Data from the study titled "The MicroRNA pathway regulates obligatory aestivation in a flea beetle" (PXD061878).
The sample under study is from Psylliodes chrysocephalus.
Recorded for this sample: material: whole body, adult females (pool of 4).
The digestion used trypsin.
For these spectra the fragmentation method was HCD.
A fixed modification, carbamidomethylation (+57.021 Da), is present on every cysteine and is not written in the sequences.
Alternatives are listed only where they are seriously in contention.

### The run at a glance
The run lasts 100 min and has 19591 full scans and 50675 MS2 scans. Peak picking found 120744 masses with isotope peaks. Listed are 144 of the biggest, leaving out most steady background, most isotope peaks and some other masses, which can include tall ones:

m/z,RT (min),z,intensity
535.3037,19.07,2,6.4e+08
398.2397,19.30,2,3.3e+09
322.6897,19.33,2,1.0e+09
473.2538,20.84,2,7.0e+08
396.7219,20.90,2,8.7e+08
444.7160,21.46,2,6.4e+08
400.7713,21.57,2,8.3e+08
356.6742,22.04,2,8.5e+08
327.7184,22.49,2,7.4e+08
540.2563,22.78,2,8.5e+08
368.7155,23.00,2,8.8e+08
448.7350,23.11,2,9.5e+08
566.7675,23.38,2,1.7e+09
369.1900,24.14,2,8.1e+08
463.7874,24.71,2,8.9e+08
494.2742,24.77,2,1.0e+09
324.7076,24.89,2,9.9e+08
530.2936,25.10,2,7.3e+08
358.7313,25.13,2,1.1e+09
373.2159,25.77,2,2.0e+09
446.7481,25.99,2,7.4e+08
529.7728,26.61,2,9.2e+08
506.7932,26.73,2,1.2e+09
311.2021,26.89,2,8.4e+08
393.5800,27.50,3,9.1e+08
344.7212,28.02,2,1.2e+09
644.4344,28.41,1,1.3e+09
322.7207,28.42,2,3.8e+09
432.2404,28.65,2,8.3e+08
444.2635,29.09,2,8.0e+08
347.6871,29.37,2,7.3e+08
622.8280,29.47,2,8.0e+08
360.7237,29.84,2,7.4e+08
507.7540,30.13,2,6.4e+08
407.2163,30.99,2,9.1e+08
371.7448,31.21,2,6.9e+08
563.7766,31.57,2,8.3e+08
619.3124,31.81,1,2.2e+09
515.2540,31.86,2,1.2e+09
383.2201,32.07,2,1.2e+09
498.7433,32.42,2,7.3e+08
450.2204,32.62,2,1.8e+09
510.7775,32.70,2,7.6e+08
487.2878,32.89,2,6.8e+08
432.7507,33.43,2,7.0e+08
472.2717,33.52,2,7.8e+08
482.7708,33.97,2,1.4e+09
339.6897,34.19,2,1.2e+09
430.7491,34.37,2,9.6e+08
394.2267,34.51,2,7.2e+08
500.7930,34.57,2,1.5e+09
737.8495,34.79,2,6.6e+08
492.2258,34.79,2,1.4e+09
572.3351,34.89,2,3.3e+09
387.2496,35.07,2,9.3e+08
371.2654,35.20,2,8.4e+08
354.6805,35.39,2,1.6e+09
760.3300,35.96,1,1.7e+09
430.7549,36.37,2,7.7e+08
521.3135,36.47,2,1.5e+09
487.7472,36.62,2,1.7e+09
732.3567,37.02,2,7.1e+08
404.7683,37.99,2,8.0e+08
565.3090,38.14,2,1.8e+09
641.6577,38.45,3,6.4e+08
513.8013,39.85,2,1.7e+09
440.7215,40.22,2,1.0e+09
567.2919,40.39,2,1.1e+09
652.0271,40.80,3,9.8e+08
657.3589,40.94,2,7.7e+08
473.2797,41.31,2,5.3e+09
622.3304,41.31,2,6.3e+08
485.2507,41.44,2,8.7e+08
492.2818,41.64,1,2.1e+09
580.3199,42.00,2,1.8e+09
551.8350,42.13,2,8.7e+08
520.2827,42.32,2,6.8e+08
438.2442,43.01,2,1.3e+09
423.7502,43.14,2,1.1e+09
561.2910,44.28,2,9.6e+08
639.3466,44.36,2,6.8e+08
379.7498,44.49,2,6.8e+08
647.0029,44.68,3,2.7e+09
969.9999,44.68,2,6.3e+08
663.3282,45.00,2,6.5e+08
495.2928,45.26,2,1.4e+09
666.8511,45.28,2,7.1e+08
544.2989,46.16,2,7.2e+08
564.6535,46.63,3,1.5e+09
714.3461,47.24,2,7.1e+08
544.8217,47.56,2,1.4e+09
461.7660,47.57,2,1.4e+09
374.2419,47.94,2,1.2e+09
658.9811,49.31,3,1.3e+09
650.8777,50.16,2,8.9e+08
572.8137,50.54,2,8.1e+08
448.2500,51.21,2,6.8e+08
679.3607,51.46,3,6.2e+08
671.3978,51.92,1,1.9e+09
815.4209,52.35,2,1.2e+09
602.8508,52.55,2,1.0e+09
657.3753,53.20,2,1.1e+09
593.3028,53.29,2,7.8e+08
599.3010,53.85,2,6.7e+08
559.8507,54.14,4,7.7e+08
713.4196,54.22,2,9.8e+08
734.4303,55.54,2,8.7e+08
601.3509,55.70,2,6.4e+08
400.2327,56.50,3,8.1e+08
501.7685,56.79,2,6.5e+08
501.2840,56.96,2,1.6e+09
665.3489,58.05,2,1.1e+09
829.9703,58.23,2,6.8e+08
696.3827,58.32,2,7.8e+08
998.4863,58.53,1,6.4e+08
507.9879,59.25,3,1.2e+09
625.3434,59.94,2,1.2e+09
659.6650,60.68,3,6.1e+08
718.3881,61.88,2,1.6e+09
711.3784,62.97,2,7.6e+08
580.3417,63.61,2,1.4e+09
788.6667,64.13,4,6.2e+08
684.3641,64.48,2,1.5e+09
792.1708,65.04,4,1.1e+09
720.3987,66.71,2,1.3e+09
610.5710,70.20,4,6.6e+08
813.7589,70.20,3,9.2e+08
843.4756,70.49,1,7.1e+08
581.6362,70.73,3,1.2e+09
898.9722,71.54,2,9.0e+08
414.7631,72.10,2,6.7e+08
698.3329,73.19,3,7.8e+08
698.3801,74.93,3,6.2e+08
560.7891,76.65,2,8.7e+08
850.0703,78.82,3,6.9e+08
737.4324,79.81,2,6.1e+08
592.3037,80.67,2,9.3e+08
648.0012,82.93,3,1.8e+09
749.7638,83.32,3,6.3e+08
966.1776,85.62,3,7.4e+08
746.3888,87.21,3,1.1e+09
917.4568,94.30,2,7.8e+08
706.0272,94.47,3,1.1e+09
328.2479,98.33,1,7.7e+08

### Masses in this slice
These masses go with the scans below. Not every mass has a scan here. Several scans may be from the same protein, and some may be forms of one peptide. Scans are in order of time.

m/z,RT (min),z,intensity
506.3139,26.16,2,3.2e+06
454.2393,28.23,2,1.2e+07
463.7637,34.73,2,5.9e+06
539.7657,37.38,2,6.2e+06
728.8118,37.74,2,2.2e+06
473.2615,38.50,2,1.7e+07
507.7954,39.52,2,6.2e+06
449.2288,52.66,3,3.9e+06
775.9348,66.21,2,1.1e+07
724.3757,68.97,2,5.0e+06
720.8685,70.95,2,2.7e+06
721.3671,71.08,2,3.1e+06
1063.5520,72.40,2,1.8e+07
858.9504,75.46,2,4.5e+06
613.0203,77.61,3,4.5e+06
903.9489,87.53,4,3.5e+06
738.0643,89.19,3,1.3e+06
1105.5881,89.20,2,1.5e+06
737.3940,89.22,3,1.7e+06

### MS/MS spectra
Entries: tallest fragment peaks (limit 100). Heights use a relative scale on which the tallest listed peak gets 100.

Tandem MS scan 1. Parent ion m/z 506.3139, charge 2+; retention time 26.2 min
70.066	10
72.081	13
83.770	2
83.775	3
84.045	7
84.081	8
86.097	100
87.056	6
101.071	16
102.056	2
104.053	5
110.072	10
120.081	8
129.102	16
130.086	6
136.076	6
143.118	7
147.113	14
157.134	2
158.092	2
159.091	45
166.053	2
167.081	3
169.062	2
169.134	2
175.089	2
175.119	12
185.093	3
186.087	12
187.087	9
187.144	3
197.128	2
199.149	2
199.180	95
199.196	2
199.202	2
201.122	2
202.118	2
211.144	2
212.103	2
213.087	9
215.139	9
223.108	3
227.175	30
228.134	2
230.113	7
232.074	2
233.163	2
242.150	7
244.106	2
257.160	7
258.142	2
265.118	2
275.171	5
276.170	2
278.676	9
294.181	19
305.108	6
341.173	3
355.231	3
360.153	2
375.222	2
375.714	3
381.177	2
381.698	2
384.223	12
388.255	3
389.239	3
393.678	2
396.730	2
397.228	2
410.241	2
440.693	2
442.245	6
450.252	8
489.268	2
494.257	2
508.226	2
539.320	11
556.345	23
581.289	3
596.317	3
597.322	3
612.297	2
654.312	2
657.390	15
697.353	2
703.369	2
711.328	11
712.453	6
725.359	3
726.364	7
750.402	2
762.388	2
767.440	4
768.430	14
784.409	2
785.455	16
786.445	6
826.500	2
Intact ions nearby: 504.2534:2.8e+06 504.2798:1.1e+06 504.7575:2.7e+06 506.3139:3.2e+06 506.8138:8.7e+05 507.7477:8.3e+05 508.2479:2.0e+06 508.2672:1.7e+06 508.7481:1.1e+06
Candidates, best first: {"LIQTPALQK": 0.99}
From: Glucose-methanol-choline oxidoreductase N-terminal domain-containing protein (PSYICH_LOCUS8905, A0A9P0CX51)
Labelled peaks: 147.113 -> y_1 | 275.171 -> y_2 | 388.255 -> y_3 | 556.345 -> y_5 | 278.676 -> y_5(2+) | 657.390 -> y_6 | 785.455 -> y_7 | 227.175 -> b_2 | 355.231 -> b_3 | 129.102 -> y_1-H2O | 130.086 -> y_1-NH3 | 257.160 -> y_2-H2O | 258.142 -> y_2-NH3 | 539.320 -> y_5-NH3 | 767.440 -> y_7-H2O | 768.430 -> y_7-NH3 | 384.223 -> y_7-H2O(2+) | 199.180 -> a_2 | 202.118 -> int(QT-CO) | 212.103 -> int(QT-H2O) | 230.113 -> int(QT) | 242.150 -> int(IQ) | 410.241 -> int(PALQ) | 70.066 -> imm P | 84.045 -> imm Q-NH3 | 84.081 -> imm K-NH3 | 86.097 -> imm L/I | 101.071 -> imm Q

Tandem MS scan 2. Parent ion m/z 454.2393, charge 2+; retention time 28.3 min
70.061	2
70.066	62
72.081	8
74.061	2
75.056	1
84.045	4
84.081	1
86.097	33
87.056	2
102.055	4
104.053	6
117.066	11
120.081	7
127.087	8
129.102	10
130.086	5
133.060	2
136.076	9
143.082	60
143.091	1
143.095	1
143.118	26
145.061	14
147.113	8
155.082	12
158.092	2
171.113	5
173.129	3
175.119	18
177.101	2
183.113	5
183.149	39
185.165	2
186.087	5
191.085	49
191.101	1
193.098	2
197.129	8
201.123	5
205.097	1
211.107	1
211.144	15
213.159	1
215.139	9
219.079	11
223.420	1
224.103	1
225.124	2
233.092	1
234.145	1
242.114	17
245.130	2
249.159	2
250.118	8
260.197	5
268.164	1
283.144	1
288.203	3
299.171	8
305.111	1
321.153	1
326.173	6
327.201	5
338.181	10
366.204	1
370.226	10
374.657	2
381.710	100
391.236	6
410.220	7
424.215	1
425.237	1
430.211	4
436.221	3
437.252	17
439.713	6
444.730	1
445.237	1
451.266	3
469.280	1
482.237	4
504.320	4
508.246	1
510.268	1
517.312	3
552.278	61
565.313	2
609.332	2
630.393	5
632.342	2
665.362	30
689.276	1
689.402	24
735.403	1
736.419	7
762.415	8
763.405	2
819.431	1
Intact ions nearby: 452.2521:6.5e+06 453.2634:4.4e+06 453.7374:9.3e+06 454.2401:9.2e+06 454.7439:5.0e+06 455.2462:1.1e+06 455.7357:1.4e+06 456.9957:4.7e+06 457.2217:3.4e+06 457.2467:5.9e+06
Candidates, best first: {"SMGQIMLK": 0.95}
From: Glucose-methanol-choline oxidoreductase N-terminal domain-containing protein (PSYICH_LOCUS8905, A0A9P0CX51)
Labelled peaks: 147.113 -> y_1 | 260.197 -> y_2 | 391.236 -> y_3 | 504.320 -> y_4 | 689.402 -> y_6 | 219.079 -> b_2 | 129.102 -> y_1-H2O | 130.086 -> y_1-NH3 | 191.085 -> a_2 | 445.237 -> precursor-H2O(2+) | 84.045 -> imm Q-NH3 | 84.081 -> imm K-NH3 | 86.097 -> imm L/I | 104.053 -> imm M

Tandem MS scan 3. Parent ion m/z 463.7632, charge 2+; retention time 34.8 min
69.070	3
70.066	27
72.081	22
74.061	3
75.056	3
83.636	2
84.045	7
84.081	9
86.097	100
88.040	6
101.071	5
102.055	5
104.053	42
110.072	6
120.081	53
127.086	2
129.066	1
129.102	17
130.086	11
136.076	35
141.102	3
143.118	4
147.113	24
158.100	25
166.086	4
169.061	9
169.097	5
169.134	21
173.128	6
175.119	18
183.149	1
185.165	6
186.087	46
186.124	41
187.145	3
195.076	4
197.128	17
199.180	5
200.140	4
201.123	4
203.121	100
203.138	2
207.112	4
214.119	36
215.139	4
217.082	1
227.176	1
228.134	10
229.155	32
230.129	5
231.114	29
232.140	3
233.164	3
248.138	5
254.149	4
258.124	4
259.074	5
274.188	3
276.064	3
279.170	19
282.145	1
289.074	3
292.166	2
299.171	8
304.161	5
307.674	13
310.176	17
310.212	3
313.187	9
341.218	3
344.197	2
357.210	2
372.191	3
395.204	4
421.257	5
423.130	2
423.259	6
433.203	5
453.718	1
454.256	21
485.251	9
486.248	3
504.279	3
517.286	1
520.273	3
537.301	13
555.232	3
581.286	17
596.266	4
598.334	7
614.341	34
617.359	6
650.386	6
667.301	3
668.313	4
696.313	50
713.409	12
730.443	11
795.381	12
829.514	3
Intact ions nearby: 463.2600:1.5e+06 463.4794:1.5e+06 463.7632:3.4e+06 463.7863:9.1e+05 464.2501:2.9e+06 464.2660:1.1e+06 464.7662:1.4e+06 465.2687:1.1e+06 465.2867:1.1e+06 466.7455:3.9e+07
Candidates, best first: {"NVVPWGVR": 0.98}
From: Beta-glucosidase (PSYICH_LOCUS6593, A0A9P0GAV0)
Labelled peaks: 175.119 -> y_1 | 274.188 -> y_2 | 517.286 -> y_4 | 614.341 -> y_5 | 307.674 -> y_5(2+) | 713.409 -> y_6 | 357.210 -> y_6(2+) | 214.119 -> b_2 | 313.187 -> b_3 | 186.124 -> a_2 | 70.066 -> imm P | 72.081 -> imm V
Likely co-fragmented peptide: PVILESIR (2+), giving 197.128 -> b_2 | 310.212 -> b_3 | 504.279 -> y_4 | 617.359 -> y_5 | 730.443 -> y_6 | 829.514 -> y_7

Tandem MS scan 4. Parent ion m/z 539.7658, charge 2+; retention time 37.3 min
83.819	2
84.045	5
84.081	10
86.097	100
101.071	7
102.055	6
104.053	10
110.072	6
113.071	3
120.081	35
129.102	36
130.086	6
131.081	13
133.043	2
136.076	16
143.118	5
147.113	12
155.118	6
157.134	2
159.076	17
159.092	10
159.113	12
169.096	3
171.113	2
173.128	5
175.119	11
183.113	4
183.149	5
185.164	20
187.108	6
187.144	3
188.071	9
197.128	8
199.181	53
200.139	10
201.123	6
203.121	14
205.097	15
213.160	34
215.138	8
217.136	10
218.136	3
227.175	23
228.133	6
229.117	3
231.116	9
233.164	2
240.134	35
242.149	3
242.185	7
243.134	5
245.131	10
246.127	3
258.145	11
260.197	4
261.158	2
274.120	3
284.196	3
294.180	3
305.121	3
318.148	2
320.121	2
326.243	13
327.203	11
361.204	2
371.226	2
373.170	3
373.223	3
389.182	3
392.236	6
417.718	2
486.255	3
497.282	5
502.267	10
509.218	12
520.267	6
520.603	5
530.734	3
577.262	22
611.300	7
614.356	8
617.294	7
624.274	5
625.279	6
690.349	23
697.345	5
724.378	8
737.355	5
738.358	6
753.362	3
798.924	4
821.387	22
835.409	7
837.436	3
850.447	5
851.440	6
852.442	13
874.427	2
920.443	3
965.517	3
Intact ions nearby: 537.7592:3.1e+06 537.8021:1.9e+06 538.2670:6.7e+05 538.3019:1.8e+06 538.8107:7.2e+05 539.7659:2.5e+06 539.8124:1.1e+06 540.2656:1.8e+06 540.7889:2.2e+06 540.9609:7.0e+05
Candidates, best first: {"ASVMIKEDW": 0.99}
From: Glucose-methanol-choline oxidoreductase N-terminal domain-containing protein (PSYICH_LOCUS8905, A0A9P0CX51)
Labelled peaks: 205.097 -> y_1 | 320.121 -> y_2 | 577.262 -> y_4 | 690.349 -> y_5 | 821.387 -> y_6 | 920.443 -> y_7 | 159.076 -> b_2 | 258.145 -> b_3 | 389.182 -> b_4 | 502.267 -> b_5 | 874.427 -> b_8 | 240.134 -> b_3-H2O | 131.081 -> a_2 | 318.148 -> int(SVM) | 371.226 -> int(IKE) | 373.170 -> int(KED) | 373.223 -> int(MIK) | 486.255 -> int(IKED) | 84.045 -> imm E-H2O | 84.081 -> imm K-NH3 | 86.097 -> imm L/I | 102.055 -> imm E | 104.053 -> imm M | 159.092 -> imm W

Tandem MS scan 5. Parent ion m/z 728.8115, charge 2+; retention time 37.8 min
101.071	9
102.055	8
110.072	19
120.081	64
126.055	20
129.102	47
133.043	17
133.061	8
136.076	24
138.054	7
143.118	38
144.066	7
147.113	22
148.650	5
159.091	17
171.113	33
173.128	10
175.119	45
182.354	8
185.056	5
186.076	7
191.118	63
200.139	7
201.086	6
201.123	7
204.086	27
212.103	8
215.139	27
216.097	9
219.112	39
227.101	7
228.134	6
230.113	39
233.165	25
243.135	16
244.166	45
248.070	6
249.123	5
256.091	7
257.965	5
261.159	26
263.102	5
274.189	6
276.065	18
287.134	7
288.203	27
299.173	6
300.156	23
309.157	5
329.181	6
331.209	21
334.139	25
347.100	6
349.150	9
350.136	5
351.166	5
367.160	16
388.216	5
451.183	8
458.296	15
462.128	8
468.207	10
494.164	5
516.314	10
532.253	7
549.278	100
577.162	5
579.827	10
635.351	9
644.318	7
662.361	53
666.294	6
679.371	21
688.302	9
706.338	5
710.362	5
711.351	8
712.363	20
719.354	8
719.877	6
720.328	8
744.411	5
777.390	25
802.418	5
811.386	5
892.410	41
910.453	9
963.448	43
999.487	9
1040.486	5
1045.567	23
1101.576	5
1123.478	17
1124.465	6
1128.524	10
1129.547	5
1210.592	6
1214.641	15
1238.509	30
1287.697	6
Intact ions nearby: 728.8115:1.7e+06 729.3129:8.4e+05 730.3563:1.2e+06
Candidates, best first: {"AFDCADDLPNYR": 0.99}
From: Chitin-binding type-2 domain-containing protein (PSYICH_LOCUS1062, A0A9P0G6R5)
Labelled peaks: 175.119 -> y_1 | 549.278 -> y_4 | 662.361 -> y_5 | 777.390 -> y_6 | 892.410 -> y_7 | 963.448 -> y_8 | 1123.478 -> y_9 | 1238.509 -> y_10 | 219.112 -> b_2 | 334.139 -> b_3 | 494.164 -> b_4 | 532.253 -> y_4-NH3 | 191.118 -> a_2 | 347.100 -> int(DCA) | 462.128 -> int(DCAD) | 120.081 -> imm F | 133.043 -> imm C(cam) | 136.076 -> imm Y

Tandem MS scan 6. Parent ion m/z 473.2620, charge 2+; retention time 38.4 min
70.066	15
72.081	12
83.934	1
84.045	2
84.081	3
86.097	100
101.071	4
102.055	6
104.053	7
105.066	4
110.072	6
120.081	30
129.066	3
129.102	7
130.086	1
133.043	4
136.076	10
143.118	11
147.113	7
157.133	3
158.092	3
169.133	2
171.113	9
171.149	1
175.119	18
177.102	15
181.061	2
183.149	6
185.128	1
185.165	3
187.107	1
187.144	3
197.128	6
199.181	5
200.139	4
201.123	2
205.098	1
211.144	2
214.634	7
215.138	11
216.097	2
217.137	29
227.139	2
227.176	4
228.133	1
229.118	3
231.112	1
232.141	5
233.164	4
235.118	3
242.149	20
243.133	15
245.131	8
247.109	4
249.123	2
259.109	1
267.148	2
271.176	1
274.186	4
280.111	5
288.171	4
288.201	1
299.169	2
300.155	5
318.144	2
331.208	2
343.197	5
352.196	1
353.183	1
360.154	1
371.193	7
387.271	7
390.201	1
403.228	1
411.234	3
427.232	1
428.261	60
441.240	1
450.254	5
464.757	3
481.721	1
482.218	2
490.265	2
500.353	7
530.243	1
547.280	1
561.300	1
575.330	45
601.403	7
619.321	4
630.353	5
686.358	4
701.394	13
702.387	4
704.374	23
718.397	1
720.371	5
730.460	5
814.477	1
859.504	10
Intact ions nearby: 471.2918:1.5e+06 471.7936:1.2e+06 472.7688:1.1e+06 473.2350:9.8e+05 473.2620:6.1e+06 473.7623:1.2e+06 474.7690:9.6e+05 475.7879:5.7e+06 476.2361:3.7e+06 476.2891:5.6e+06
Candidates, best first: unknown

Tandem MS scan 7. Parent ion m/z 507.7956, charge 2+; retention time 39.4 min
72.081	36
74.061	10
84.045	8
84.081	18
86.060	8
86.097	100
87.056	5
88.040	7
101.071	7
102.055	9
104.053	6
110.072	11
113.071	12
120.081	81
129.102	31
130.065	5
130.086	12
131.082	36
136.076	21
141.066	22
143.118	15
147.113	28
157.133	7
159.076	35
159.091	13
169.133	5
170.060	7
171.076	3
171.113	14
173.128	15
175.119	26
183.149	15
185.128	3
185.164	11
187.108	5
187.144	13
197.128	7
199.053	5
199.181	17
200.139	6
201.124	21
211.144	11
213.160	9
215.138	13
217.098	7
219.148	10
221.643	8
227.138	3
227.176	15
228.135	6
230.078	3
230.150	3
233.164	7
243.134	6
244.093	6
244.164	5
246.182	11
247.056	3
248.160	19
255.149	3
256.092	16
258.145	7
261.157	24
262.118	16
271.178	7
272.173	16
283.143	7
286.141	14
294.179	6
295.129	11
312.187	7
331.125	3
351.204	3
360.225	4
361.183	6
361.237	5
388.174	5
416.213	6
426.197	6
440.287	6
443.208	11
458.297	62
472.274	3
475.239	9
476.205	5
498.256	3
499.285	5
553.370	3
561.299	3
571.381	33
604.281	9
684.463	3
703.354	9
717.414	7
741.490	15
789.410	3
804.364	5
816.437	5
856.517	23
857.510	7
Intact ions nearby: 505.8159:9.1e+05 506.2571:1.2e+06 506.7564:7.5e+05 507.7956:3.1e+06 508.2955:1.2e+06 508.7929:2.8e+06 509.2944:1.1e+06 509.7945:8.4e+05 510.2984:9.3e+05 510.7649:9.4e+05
Candidates, best first: {"GTDGLLPLTK": 0.99}
From: Glucose-methanol-choline oxidoreductase N-terminal domain-containing protein (PSYICH_LOCUS8905, A0A9P0CX51)
Labelled peaks: 147.113 -> y_1 | 248.160 -> y_2 | 458.297 -> y_4 | 571.381 -> y_5 | 684.463 -> y_6 | 741.490 -> y_7 | 856.517 -> y_8 | 159.076 -> b_2 | 331.125 -> b_4 | 129.102 -> y_1-H2O | 130.086 -> y_1-NH3 | 230.150 -> y_2-H2O | 440.287 -> y_4-H2O | 553.370 -> y_5-H2O | 141.066 -> b_2-H2O | 256.092 -> b_3-H2O | 426.197 -> b_5-H2O | 131.082 -> a_2 | 499.285 -> precursor-NH3(2+) | 286.141 -> int(DGL) | 74.061 -> imm T | 84.081 -> imm K-NH3 | 86.097 -> imm L/I | 88.040 -> imm D

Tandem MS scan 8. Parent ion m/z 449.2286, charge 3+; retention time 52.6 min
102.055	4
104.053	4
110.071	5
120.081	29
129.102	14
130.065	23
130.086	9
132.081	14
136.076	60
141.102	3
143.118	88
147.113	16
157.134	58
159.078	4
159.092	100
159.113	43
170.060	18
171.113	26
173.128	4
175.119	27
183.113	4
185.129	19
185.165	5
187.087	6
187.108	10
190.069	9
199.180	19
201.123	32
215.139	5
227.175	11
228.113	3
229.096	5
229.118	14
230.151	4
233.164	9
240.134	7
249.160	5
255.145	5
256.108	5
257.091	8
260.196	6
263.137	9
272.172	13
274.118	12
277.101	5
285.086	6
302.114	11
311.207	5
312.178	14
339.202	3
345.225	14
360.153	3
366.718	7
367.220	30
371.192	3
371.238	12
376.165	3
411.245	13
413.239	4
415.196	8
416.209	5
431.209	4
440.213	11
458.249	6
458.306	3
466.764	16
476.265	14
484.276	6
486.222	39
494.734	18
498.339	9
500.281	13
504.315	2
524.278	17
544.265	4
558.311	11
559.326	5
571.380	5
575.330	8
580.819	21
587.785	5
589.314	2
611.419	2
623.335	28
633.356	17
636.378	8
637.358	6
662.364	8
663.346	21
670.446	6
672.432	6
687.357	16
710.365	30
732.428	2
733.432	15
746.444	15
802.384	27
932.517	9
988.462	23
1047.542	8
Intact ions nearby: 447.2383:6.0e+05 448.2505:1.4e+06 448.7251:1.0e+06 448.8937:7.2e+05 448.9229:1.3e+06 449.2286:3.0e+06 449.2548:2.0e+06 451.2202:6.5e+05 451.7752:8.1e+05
Candidates, best first: {"GLSVWDEFVHR as its M+1 isotope": 0.99}
From: Beta-glucosidase (PSYICH_LOCUS6593, A0A9P0GAV0)
Labelled peaks: 175.119 -> y_1 | 312.178 -> y_2 | 411.245 -> y_3 | 558.311 -> y_4 | 687.357 -> y_5 | 802.384 -> y_6 | 988.462 -> y_7 | 494.734 -> y_7(2+) | 544.265 -> y_8(2+) | 587.785 -> y_9(2+) | 171.113 -> b_2 | 486.222 -> y_7-NH3(2+) | 240.134 -> b_3-H2O | 339.202 -> b_4-H2O | 143.118 -> a_2 | 230.151 -> a_3 | 102.055 -> imm E | 110.071 -> imm H | 120.081 -> imm F | 159.092 -> imm W

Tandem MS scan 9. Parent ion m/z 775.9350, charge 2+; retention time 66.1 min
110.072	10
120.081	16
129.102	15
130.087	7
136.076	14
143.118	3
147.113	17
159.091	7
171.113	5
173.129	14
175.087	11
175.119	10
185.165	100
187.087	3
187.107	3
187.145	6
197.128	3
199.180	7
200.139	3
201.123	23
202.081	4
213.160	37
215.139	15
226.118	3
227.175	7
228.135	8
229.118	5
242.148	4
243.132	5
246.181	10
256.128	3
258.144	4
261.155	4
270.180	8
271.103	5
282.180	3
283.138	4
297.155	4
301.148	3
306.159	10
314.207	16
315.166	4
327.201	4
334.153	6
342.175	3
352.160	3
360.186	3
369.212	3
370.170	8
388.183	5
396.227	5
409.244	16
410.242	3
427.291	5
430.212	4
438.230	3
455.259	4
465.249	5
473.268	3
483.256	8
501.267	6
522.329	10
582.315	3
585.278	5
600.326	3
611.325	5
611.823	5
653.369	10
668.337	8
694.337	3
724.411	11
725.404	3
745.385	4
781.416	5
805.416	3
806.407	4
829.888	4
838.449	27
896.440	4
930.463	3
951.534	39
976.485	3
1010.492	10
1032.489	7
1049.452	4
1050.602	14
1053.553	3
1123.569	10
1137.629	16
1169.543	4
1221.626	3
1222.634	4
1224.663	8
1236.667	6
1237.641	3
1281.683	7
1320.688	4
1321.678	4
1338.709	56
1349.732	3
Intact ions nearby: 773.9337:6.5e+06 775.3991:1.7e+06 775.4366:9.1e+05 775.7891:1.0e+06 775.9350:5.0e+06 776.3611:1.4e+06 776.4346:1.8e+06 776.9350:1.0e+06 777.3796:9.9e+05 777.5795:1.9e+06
Candidates, best first: {"VLGGSSVLNAMLYVK": 0.99}
From: Glucose-methanol-choline oxidoreductase N-terminal domain-containing protein (PSYICH_LOCUS8905, A0A9P0CX51)
Labelled peaks: 147.113 -> y_1 | 246.181 -> y_2 | 409.244 -> y_3 | 522.329 -> y_4 | 653.369 -> y_5 | 724.411 -> y_6 | 838.449 -> y_7 | 951.534 -> y_8 | 1050.602 -> y_9 | 1137.629 -> y_10 | 1224.663 -> y_11 | 1281.683 -> y_12 | 1338.709 -> y_13 | 213.160 -> b_2 | 270.180 -> b_3 | 327.201 -> b_4 | 501.267 -> b_6 | 129.102 -> y_1-H2O | 130.087 -> y_1-NH3 | 1320.688 -> y_13-H2O | 1321.678 -> y_13-NH3 | 396.227 -> b_5-H2O | 483.256 -> b_6-H2O | 185.165 -> a_2 | 473.268 -> a_6 | 143.118 -> int(LG-CO) | 171.113 -> int(LG) | 187.107 -> int(SV) | 200.139 -> int(LN-CO) | 202.081 -> int(GGS) | 228.135 -> int(LN) | 315.166 -> int(LGGS) | 430.212 -> int(LNAM) | 136.076 -> imm Y

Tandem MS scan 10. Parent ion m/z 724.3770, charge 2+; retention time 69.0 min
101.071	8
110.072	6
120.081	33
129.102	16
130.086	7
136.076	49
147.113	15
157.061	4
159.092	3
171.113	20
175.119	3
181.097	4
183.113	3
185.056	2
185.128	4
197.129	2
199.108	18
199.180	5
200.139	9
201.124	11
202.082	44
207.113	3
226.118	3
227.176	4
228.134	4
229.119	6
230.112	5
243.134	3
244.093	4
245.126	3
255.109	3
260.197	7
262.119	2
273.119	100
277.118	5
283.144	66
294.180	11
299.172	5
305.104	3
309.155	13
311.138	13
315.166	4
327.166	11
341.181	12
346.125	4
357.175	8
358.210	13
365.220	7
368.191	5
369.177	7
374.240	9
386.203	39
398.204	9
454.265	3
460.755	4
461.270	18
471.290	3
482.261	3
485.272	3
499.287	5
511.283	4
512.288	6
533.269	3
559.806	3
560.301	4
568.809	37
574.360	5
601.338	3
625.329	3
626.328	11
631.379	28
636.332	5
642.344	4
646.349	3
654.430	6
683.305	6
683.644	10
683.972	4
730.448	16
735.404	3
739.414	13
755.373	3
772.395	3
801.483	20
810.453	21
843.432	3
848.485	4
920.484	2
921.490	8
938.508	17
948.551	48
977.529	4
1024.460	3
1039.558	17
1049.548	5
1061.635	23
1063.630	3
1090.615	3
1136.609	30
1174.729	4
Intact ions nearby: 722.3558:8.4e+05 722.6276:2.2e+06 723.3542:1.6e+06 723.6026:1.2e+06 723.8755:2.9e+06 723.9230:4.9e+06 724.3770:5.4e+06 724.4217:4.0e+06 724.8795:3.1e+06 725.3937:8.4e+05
Candidates, best first: no reliable match
Several fragments fit a peptide of similar m/z: SNALIFAVGLSNLK (2+), giving 147.113 -> y_1 | 202.082 -> b_2 | 260.197 -> y_2 | 273.119 -> b_3 | 374.240 -> y_3 | 386.203 -> b_4 | 461.270 -> y_4 | 499.287 -> b_5 | 631.379 -> y_6 | 730.448 -> y_7 | 801.483 -> y_8 | 948.551 -> y_9 | 1061.635 -> y_10

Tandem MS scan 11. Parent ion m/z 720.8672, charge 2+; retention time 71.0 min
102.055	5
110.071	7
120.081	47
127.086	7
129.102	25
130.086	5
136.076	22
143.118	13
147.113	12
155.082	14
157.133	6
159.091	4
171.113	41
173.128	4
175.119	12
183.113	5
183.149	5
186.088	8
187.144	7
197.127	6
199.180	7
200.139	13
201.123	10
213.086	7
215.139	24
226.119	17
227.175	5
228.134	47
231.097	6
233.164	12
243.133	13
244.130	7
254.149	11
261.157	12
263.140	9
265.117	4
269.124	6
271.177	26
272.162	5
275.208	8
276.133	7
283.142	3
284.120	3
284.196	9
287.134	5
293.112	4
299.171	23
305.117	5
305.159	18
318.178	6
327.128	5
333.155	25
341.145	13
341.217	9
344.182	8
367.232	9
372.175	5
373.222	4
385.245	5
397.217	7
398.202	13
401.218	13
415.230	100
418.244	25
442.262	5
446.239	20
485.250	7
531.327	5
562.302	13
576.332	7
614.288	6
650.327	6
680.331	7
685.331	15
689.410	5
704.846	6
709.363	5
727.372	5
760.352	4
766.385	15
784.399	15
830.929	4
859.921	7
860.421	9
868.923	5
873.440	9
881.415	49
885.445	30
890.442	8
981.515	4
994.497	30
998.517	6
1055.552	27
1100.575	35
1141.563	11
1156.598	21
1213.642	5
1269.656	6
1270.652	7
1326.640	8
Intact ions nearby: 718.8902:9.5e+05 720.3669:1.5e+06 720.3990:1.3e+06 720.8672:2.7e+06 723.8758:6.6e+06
Candidates, best first: {"GPADPLYEYFIR": 0.90}
From: Glucose-methanol-choline oxidoreductase N-terminal domain-containing protein (PSYICH_LOCUS8905, A0A9P0CX51)
Labelled peaks: 175.119 -> y_1 | 727.372 -> y_5 | 890.442 -> y_6 | 1100.575 -> y_8 | 155.082 -> b_2 | 226.119 -> b_3 | 341.145 -> b_4 | 271.177 -> y_2-NH3 | 418.244 -> y_3-NH3 | 709.363 -> y_5-H2O | 127.086 -> a_2 | 102.055 -> imm E | 120.081 -> imm F | 136.076 -> imm Y

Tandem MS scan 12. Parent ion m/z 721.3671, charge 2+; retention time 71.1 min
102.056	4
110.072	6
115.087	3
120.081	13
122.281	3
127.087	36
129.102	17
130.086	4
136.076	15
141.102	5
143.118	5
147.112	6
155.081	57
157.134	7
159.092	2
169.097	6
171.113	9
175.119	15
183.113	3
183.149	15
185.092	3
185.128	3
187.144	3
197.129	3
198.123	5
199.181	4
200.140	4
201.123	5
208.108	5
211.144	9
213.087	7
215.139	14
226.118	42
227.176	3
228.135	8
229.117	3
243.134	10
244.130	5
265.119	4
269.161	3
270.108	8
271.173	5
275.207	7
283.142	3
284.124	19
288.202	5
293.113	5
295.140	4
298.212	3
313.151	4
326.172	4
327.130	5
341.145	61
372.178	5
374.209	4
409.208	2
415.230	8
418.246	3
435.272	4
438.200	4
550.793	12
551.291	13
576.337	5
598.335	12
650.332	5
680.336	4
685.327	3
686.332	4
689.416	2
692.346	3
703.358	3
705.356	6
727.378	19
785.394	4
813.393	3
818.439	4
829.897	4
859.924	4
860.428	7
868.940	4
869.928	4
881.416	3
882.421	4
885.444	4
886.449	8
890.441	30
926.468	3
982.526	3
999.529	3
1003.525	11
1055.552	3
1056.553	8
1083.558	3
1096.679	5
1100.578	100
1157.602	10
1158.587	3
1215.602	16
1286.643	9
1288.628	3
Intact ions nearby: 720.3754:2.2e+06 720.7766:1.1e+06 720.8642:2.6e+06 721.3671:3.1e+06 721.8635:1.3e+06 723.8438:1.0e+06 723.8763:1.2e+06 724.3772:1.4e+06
Candidates, best first: {"GPADPLYEYFIR as its M+1 isotope": 0.99}
From: Glucose-methanol-choline oxidoreductase N-terminal domain-containing protein (PSYICH_LOCUS8905, A0A9P0CX51)
Labelled peaks: 175.119 -> y_1 | 288.202 -> y_2 | 435.272 -> y_3 | 598.335 -> y_4 | 727.378 -> y_5 | 890.441 -> y_6 | 1003.525 -> y_7 | 1100.578 -> y_8 | 550.793 -> y_8(2+) | 1215.602 -> y_9 | 1286.643 -> y_10 | 692.346 -> y_11(2+) | 155.081 -> b_2 | 226.118 -> b_3 | 341.145 -> b_4 | 438.200 -> b_5 | 271.173 -> y_2-NH3 | 418.246 -> y_3-NH3 | 1083.558 -> y_8-NH3 | 208.108 -> b_3-H2O | 127.087 -> a_2 | 198.123 -> a_3 | 313.151 -> a_4 | 141.102 -> int(PA-CO) | 169.097 -> int(PA) | 183.149 -> int(PL-CO) | 185.092 -> int(DP-CO) | 211.144 -> int(PL) | 213.087 -> int(DP) | 265.119 -> int(YE-CO) | 284.124 -> int(PAD) | 293.113 -> int(YE) | 326.172 -> int(DPL) | 374.209 -> int(PLY) | 102.056 -> imm E | 120.081 -> imm F | 136.076 -> imm Y | 551.291 -> y_8(2+)+i

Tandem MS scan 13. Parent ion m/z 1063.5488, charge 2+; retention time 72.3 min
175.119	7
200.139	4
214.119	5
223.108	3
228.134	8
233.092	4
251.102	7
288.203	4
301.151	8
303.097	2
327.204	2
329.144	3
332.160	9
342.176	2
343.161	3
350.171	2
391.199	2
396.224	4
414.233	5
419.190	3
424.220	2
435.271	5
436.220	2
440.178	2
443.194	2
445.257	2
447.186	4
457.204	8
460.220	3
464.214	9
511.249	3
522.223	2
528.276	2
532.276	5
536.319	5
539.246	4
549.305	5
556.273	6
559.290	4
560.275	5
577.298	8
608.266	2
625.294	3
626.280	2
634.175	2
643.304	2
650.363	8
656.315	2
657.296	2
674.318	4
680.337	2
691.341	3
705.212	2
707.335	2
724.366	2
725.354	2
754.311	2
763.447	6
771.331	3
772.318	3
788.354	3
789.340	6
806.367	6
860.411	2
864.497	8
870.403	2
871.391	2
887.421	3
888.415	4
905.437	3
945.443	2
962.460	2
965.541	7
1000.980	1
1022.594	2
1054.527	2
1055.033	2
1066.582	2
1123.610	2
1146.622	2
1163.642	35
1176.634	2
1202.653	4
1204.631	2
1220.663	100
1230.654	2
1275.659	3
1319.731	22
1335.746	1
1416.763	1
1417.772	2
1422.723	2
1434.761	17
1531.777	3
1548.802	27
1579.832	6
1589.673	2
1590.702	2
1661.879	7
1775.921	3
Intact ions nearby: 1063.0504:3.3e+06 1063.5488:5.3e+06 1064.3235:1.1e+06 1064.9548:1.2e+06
Candidates, best first: no reliable match

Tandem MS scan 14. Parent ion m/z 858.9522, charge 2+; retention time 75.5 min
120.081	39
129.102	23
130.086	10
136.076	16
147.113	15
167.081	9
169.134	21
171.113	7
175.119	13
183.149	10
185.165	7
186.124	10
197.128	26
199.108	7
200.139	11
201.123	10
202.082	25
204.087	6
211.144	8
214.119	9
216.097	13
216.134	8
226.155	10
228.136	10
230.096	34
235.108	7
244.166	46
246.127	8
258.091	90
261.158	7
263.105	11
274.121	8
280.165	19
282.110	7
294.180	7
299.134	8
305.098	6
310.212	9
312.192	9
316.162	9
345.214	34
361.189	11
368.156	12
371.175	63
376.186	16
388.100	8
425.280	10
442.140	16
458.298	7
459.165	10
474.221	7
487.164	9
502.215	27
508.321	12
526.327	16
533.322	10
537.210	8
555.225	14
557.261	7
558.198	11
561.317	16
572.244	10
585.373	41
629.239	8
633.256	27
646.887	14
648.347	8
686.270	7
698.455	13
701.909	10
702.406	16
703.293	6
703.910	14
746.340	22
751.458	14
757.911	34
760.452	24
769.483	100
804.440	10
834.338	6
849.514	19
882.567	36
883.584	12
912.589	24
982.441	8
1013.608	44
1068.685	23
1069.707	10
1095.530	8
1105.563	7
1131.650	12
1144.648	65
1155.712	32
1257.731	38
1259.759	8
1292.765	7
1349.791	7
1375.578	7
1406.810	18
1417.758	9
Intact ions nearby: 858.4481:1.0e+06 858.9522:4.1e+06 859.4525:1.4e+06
Candidates, best first: {"SNPCLMMIPTLLTPK as its M+1 isotope": 0.99}
From: Glucose-methanol-choline oxidoreductase N-terminal domain-containing protein (PSYICH_LOCUS8905, A0A9P0CX51)
Labelled peaks: 147.113 -> y_1 | 244.166 -> y_2 | 345.214 -> y_3 | 458.298 -> y_4 | 769.483 -> y_7 | 882.567 -> y_8 | 1013.608 -> y_9 | 1144.648 -> y_10 | 1257.731 -> y_11 | 1417.758 -> y_12 | 757.911 -> y_13(2+) | 202.082 -> b_2 | 299.134 -> b_3 | 459.165 -> b_4 | 703.293 -> b_6 | 834.338 -> b_7 | 129.102 -> y_1-H2O | 130.086 -> y_1-NH3 | 226.155 -> y_2-H2O | 282.110 -> b_3-NH3 | 442.140 -> b_4-NH3 | 555.225 -> b_5-NH3 | 686.270 -> b_6-NH3 | 294.180 -> int(IPT-H2O) | 312.192 -> int(IPT) | 371.175 -> int(PCL) | 425.280 -> int(IPTL) | 502.215 -> int(PCLM) | 526.327 -> int(PTLLT) | 633.256 -> int(PCLMM) | 746.340 -> int(PCLMMI)

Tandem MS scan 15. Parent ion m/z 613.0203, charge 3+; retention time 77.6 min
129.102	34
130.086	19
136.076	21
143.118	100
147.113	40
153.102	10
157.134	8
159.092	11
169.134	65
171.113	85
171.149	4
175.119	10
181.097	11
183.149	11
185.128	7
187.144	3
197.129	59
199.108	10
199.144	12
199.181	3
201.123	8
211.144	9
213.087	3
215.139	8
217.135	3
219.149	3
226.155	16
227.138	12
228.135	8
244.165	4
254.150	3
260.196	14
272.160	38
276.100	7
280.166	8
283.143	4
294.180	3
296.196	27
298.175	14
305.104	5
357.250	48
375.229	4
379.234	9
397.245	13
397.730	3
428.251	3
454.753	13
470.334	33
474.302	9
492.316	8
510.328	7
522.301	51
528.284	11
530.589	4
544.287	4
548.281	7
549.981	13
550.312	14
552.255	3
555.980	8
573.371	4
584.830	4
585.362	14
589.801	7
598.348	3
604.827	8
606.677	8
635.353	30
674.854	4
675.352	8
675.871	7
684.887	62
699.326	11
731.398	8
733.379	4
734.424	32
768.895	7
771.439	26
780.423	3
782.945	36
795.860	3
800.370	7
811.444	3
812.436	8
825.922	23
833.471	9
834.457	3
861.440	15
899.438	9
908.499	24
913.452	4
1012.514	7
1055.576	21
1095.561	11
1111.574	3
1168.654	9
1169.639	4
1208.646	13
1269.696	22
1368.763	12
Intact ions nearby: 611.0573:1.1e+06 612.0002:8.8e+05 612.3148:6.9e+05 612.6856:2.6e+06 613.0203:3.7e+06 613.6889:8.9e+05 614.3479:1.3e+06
Candidates, best first: {"GLTPVVTLFHWDLPLK as its M+1 isotope": 0.99}
From: Beta-glucosidase (PSYICH_LOCUS6593, A0A9P0GAV0)
Labelled peaks: 147.113 -> y_1 | 260.196 -> y_2 | 357.250 -> y_3 | 470.334 -> y_4 | 585.362 -> y_5 | 771.439 -> y_6 | 908.499 -> y_7 | 454.753 -> y_7(2+) | 1055.576 -> y_8 | 528.284 -> y_8(2+) | 1168.654 -> y_9 | 584.830 -> y_9(2+) | 1269.696 -> y_10 | 635.353 -> y_10(2+) | 1368.763 -> y_11 | 684.887 -> y_11(2+) | 734.424 -> y_12(2+) | 782.945 -> y_13(2+) | 522.301 -> y_13(3+) | 833.471 -> y_14(2+) | 555.980 -> y_14(3+) | 171.113 -> b_2 | 272.160 -> b_3 | 129.102 -> y_1-H2O | 130.086 -> y_1-NH3 | 153.102 -> b_2-H2O | 254.150 -> b_3-H2O | 674.854 -> b_12-H2O(2+) | 731.398 -> b_13-H2O(2+) | 143.118 -> a_2 | 244.165 -> a_3 | 606.677 -> precursor-H2O(3+) | 169.134 -> int(PV-CO) | 171.149 -> int(VV-CO) | 181.097 -> int(TP-H2O) | 183.149 -> int(LP-CO) | 187.144 -> int(LT-CO) | 197.129 -> int(PV) | 199.108 -> int(TP) | 199.144 -> int(VV) | 201.123 -> int(VT) | 211.144 -> int(LP) | 215.139 -> int(LT) | 280.166 -> int(TPV-H2O) | 296.196 -> int(PVV) | 298.175 -> int(TPV) | 397.245 -> int(TPVV) | 510.328 -> int(PVVTL) | 552.255 -> int(HWDL) | 159.092 -> imm W | 675.352 -> b_12-H2O(2+)+i

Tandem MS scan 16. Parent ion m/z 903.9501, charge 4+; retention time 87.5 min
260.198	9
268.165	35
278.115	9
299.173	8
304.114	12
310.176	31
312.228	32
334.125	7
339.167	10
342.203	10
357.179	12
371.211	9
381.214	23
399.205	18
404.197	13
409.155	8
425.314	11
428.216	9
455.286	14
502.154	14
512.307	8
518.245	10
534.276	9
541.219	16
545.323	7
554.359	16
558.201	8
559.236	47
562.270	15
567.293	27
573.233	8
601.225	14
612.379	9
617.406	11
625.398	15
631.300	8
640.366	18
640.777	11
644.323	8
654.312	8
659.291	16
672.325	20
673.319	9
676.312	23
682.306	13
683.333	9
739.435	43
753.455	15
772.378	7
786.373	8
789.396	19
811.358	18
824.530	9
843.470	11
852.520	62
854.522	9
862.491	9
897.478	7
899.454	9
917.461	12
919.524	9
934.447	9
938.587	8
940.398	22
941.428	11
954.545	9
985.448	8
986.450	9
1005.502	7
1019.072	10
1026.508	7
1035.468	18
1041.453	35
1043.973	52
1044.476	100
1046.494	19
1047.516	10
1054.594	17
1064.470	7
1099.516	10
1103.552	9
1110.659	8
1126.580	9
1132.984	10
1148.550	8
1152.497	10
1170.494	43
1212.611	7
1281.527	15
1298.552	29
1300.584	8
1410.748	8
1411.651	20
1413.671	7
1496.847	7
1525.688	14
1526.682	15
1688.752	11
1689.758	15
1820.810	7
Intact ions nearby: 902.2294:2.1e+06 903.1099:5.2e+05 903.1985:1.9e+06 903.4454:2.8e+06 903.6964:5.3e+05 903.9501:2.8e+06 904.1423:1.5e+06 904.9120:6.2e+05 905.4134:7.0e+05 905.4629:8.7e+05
Candidates, best first: {"VLVLEAGGLPSATSDIPGLMYNLQETEEDWAYK as its M+3 isotope": 0.99}
From: Glucose-methanol-choline oxidoreductase N-terminal domain-containing protein (PSYICH_LOCUS8905, A0A9P0CX51)
Labelled peaks: 310.176 -> y_2 | 381.214 -> y_3 | 567.293 -> y_4 | 811.358 -> y_6 | 940.398 -> y_7 | 1041.453 -> y_8 | 1170.494 -> y_9 | 1298.552 -> y_10 | 1411.651 -> y_11 | 1525.688 -> y_12 | 1688.752 -> y_13 | 1043.973 -> y_17(2+) | 312.228 -> b_3 | 425.314 -> b_4 | 554.359 -> b_5 | 625.398 -> b_6 | 739.435 -> b_8 | 852.520 -> b_9 | 1410.748 -> b_15 | 1152.497 -> y_9-H2O | 1281.527 -> y_10-NH3 | 640.777 -> y_10-H2O(2+) | 986.450 -> y_16-H2O(2+) | 1035.468 -> y_17-NH3(2+) | 824.530 -> a_9 | 268.165 -> int(GLP) | 299.173 -> int(AGGL) | 304.114 -> int(TSD) | 342.203 -> int(VLE) | 357.179 -> int(PSAT) | 399.205 -> int(PGLM) | 409.155 -> int(MYN) | 455.286 -> int(LVLE) | 559.236 -> int(PSATSD) | 562.270 -> int(PGLMY) | 676.312 -> int(PGLMYN) | 1044.476 -> y_17(2+)+i | 1526.682 -> y_12+i | 1689.758 -> y_13+i

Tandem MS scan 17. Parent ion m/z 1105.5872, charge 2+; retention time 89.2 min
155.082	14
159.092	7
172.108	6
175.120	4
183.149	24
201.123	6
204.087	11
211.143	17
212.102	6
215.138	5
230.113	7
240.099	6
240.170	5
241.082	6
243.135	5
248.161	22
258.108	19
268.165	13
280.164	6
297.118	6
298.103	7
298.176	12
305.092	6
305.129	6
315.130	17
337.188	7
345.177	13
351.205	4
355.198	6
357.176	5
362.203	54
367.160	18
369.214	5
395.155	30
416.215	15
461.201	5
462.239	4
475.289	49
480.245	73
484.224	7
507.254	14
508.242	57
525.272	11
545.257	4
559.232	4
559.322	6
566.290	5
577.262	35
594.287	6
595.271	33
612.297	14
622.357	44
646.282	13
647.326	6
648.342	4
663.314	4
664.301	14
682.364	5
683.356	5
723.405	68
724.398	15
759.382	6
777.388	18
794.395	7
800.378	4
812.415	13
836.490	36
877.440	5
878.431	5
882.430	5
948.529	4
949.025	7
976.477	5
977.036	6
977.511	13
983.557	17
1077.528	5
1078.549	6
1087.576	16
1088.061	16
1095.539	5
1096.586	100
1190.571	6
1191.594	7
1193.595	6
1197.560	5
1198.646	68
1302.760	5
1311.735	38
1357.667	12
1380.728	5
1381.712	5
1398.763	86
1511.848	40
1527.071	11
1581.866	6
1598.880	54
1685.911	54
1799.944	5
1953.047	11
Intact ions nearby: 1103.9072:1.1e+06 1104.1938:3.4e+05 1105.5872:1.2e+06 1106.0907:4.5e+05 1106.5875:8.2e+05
Candidates, best first: {"QEGPLSSLSLTNFLTFLNTK": 0.99}
From: Glucose-methanol-choline oxidoreductase N-terminal domain-containing protein (PSYICH_LOCUS8905, A0A9P0CX51)
Labelled peaks: 248.161 -> y_2 | 362.203 -> y_3 | 475.289 -> y_4 | 622.357 -> y_5 | 723.405 -> y_6 | 836.490 -> y_7 | 983.557 -> y_8 | 1198.646 -> y_10 | 1311.735 -> y_11 | 1398.763 -> y_12 | 1511.848 -> y_13 | 1598.880 -> y_14 | 1685.911 -> y_15 | 948.529 -> y_17(2+) | 977.036 -> y_18(2+) | 258.108 -> b_2 | 315.130 -> b_3 | 525.272 -> b_5 | 612.297 -> b_6 | 812.415 -> b_8 | 345.177 -> y_3-NH3 | 1581.866 -> y_14-NH3 | 240.099 -> b_2-H2O | 241.082 -> b_2-NH3 | 297.118 -> b_3-H2O | 298.103 -> b_3-NH3 | 395.155 -> b_4-NH3 | 507.254 -> b_5-H2O | 508.242 -> b_5-NH3 | 594.287 -> b_6-H2O | 595.271 -> b_6-NH3 | 1357.667 -> b_13-NH3 | 230.113 -> a_2 | 1096.586 -> precursor-H2O(2+) | 155.082 -> int(GP) | 183.149 -> int(PL-CO) | 201.123 -> int(LS) | 211.143 -> int(PL) | 215.138 -> int(LT) | 268.165 -> int(GPL) | 280.164 -> int(PLS-H2O) | 298.176 -> int(PLS) | 355.198 -> int(GPLS) | 416.215 -> int(SLTN) | 949.025 -> y_17(2+)+i

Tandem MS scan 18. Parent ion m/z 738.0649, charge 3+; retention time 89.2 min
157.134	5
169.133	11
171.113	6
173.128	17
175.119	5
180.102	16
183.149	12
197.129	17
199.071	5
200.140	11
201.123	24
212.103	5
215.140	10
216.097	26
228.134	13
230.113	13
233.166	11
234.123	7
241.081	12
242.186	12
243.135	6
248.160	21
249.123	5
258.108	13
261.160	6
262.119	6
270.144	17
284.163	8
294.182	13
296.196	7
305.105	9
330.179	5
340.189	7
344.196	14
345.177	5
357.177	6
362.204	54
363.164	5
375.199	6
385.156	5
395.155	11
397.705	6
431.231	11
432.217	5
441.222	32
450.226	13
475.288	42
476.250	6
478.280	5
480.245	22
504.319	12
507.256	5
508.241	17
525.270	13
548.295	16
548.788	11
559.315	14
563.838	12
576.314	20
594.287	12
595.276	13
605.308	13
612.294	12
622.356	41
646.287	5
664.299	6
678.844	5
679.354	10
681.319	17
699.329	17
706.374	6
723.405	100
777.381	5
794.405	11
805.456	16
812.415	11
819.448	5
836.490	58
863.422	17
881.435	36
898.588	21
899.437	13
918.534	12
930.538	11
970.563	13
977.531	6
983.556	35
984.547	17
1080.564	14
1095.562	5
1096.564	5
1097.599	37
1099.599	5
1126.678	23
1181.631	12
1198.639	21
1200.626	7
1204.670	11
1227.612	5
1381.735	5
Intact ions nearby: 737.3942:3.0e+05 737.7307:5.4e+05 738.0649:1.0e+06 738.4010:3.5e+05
Candidates, best first: {"QEGPLSSLSLTNFLTFLNTK as its M+2 isotope": 0.99}
From: Glucose-methanol-choline oxidoreductase N-terminal domain-containing protein (PSYICH_LOCUS8905, A0A9P0CX51)
Labelled peaks: 248.160 -> y_2 | 362.204 -> y_3 | 475.288 -> y_4 | 622.356 -> y_5 | 723.405 -> y_6 | 836.490 -> y_7 | 983.556 -> y_8 | 1097.599 -> y_9 | 1198.639 -> y_10 | 258.108 -> b_2 | 525.270 -> b_5 | 612.294 -> b_6 | 699.329 -> b_7 | 812.415 -> b_8 | 899.437 -> b_9 | 1227.612 -> b_12 | 344.196 -> y_3-H2O | 345.177 -> y_3-NH3 | 706.374 -> y_6-NH3 | 1080.564 -> y_9-NH3 | 1181.631 -> y_10-NH3 | 1381.735 -> y_12-NH3 | 241.081 -> b_2-NH3 | 395.155 -> b_4-NH3 | 507.256 -> b_5-H2O | 508.241 -> b_5-NH3 | 594.287 -> b_6-H2O | 595.276 -> b_6-NH3 | 681.319 -> b_7-H2O | 794.405 -> b_8-H2O | 881.435 -> b_9-H2O | 1095.562 -> b_11-H2O | 230.113 -> a_2 | 173.128 -> int(LS-CO) | 197.129 -> int(LT-H2O) | 200.140 -> int(LN-CO) | 201.123 -> int(LS) | 215.140 -> int(LT) | 216.097 -> int(TN) | 228.134 -> int(LN) | 233.166 -> int(FL-CO) | 234.123 -> int(NF-CO) | 249.123 -> int(TF) | 261.160 -> int(FL) | 262.119 -> int(NF) | 363.164 -> int(TNF) | 375.199 -> int(NFL) | 476.250 -> int(LTNF) | 1096.564 -> b_11-H2O+i

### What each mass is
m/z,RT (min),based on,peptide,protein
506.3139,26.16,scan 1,LIQTPALQK,Glucose-methanol-choline oxidoreductase N-terminal domain-containing protein (A0A9P0CX51)
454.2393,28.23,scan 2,SMGQIMLK,Glucose-methanol-choline oxidoreductase N-terminal domain-containing protein (A0A9P0CX51)
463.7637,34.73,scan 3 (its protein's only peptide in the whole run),NVVPWGVR,Beta-glucosidase (A0A9P0GAV0) (rests on one peptide)
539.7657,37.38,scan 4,ASVMIKEDW,Glucose-methanol-choline oxidoreductase N-terminal domain-containing protein (A0A9P0CX51)
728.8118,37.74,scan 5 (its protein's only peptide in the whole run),AFDCADDLPNYR,Chitin-binding type-2 domain-containing protein (A0A9P0G6R5) (rests on one peptide)
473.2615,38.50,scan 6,unknown,-
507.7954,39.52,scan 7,GTDGLLPLTK,Glucose-methanol-choline oxidoreductase N-terminal domain-containing protein (A0A9P0CX51)
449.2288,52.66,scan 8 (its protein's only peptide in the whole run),GLSVWDEFVHR as its M+1 isotope,Beta-glucosidase (A0A9P0GAV0) (rests on one peptide)
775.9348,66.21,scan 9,VLGGSSVLNAMLYVK,Glucose-methanol-choline oxidoreductase N-terminal domain-containing protein (A0A9P0CX51)
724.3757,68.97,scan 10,unknown,-
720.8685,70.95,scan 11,GPADPLYEYFIR,Glucose-methanol-choline oxidoreductase N-terminal domain-containing protein (A0A9P0CX51)
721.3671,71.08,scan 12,GPADPLYEYFIR as its M+1 isotope,Glucose-methanol-choline oxidoreductase N-terminal domain-containing protein (A0A9P0CX51)
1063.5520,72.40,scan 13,unknown,-
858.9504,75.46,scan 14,SNPCLMMIPTLLTPK as its M+1 isotope,Glucose-methanol-choline oxidoreductase N-terminal domain-containing protein (A0A9P0CX51)
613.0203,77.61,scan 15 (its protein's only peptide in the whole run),GLTPVVTLFHWDLPLK as its M+1 isotope,Beta-glucosidase (A0A9P0GAV0) (rests on one peptide)
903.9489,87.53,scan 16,VLVLEAGGLPSATSDIPGLMYNLQETEEDWAYK as its M+3 isotope,Glucose-methanol-choline oxidoreductase N-terminal domain-containing protein (A0A9P0CX51)
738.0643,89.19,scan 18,QEGPLSSLSLTNFLTFLNTK as its M+2 isotope,Glucose-methanol-choline oxidoreductase N-terminal domain-containing protein (A0A9P0CX51)
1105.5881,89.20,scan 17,QEGPLSSLSLTNFLTFLNTK,Glucose-methanol-choline oxidoreductase N-terminal domain-containing protein (A0A9P0CX51)
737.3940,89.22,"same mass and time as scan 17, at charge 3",QEGPLSSLSLTNFLTFLNTK,Glucose-methanol-choline oxidoreductase N-terminal domain-containing protein (A0A9P0CX51)

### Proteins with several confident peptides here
- Scans 1, 2, 4, 7, 9, 11, 12, 14, 16, 17 and 18: 9 peptides of Glucose-methanol-choline oxidoreductase N-terminal domain-containing protein (PSYICH_LOCUS8905, A0A9P0CX51). These scans cover residues 82-114, 137-151, 194-203, 367-398, 444-466, 502-510 and 602-610 of its 612 residues.
- Scans 3, 8 and 15: 3 peptides of Beta-glucosidase (PSYICH_LOCUS6593, A0A9P0GAV0). These scans cover residues 54-64, 137-152 and 372-379 of its 520 residues.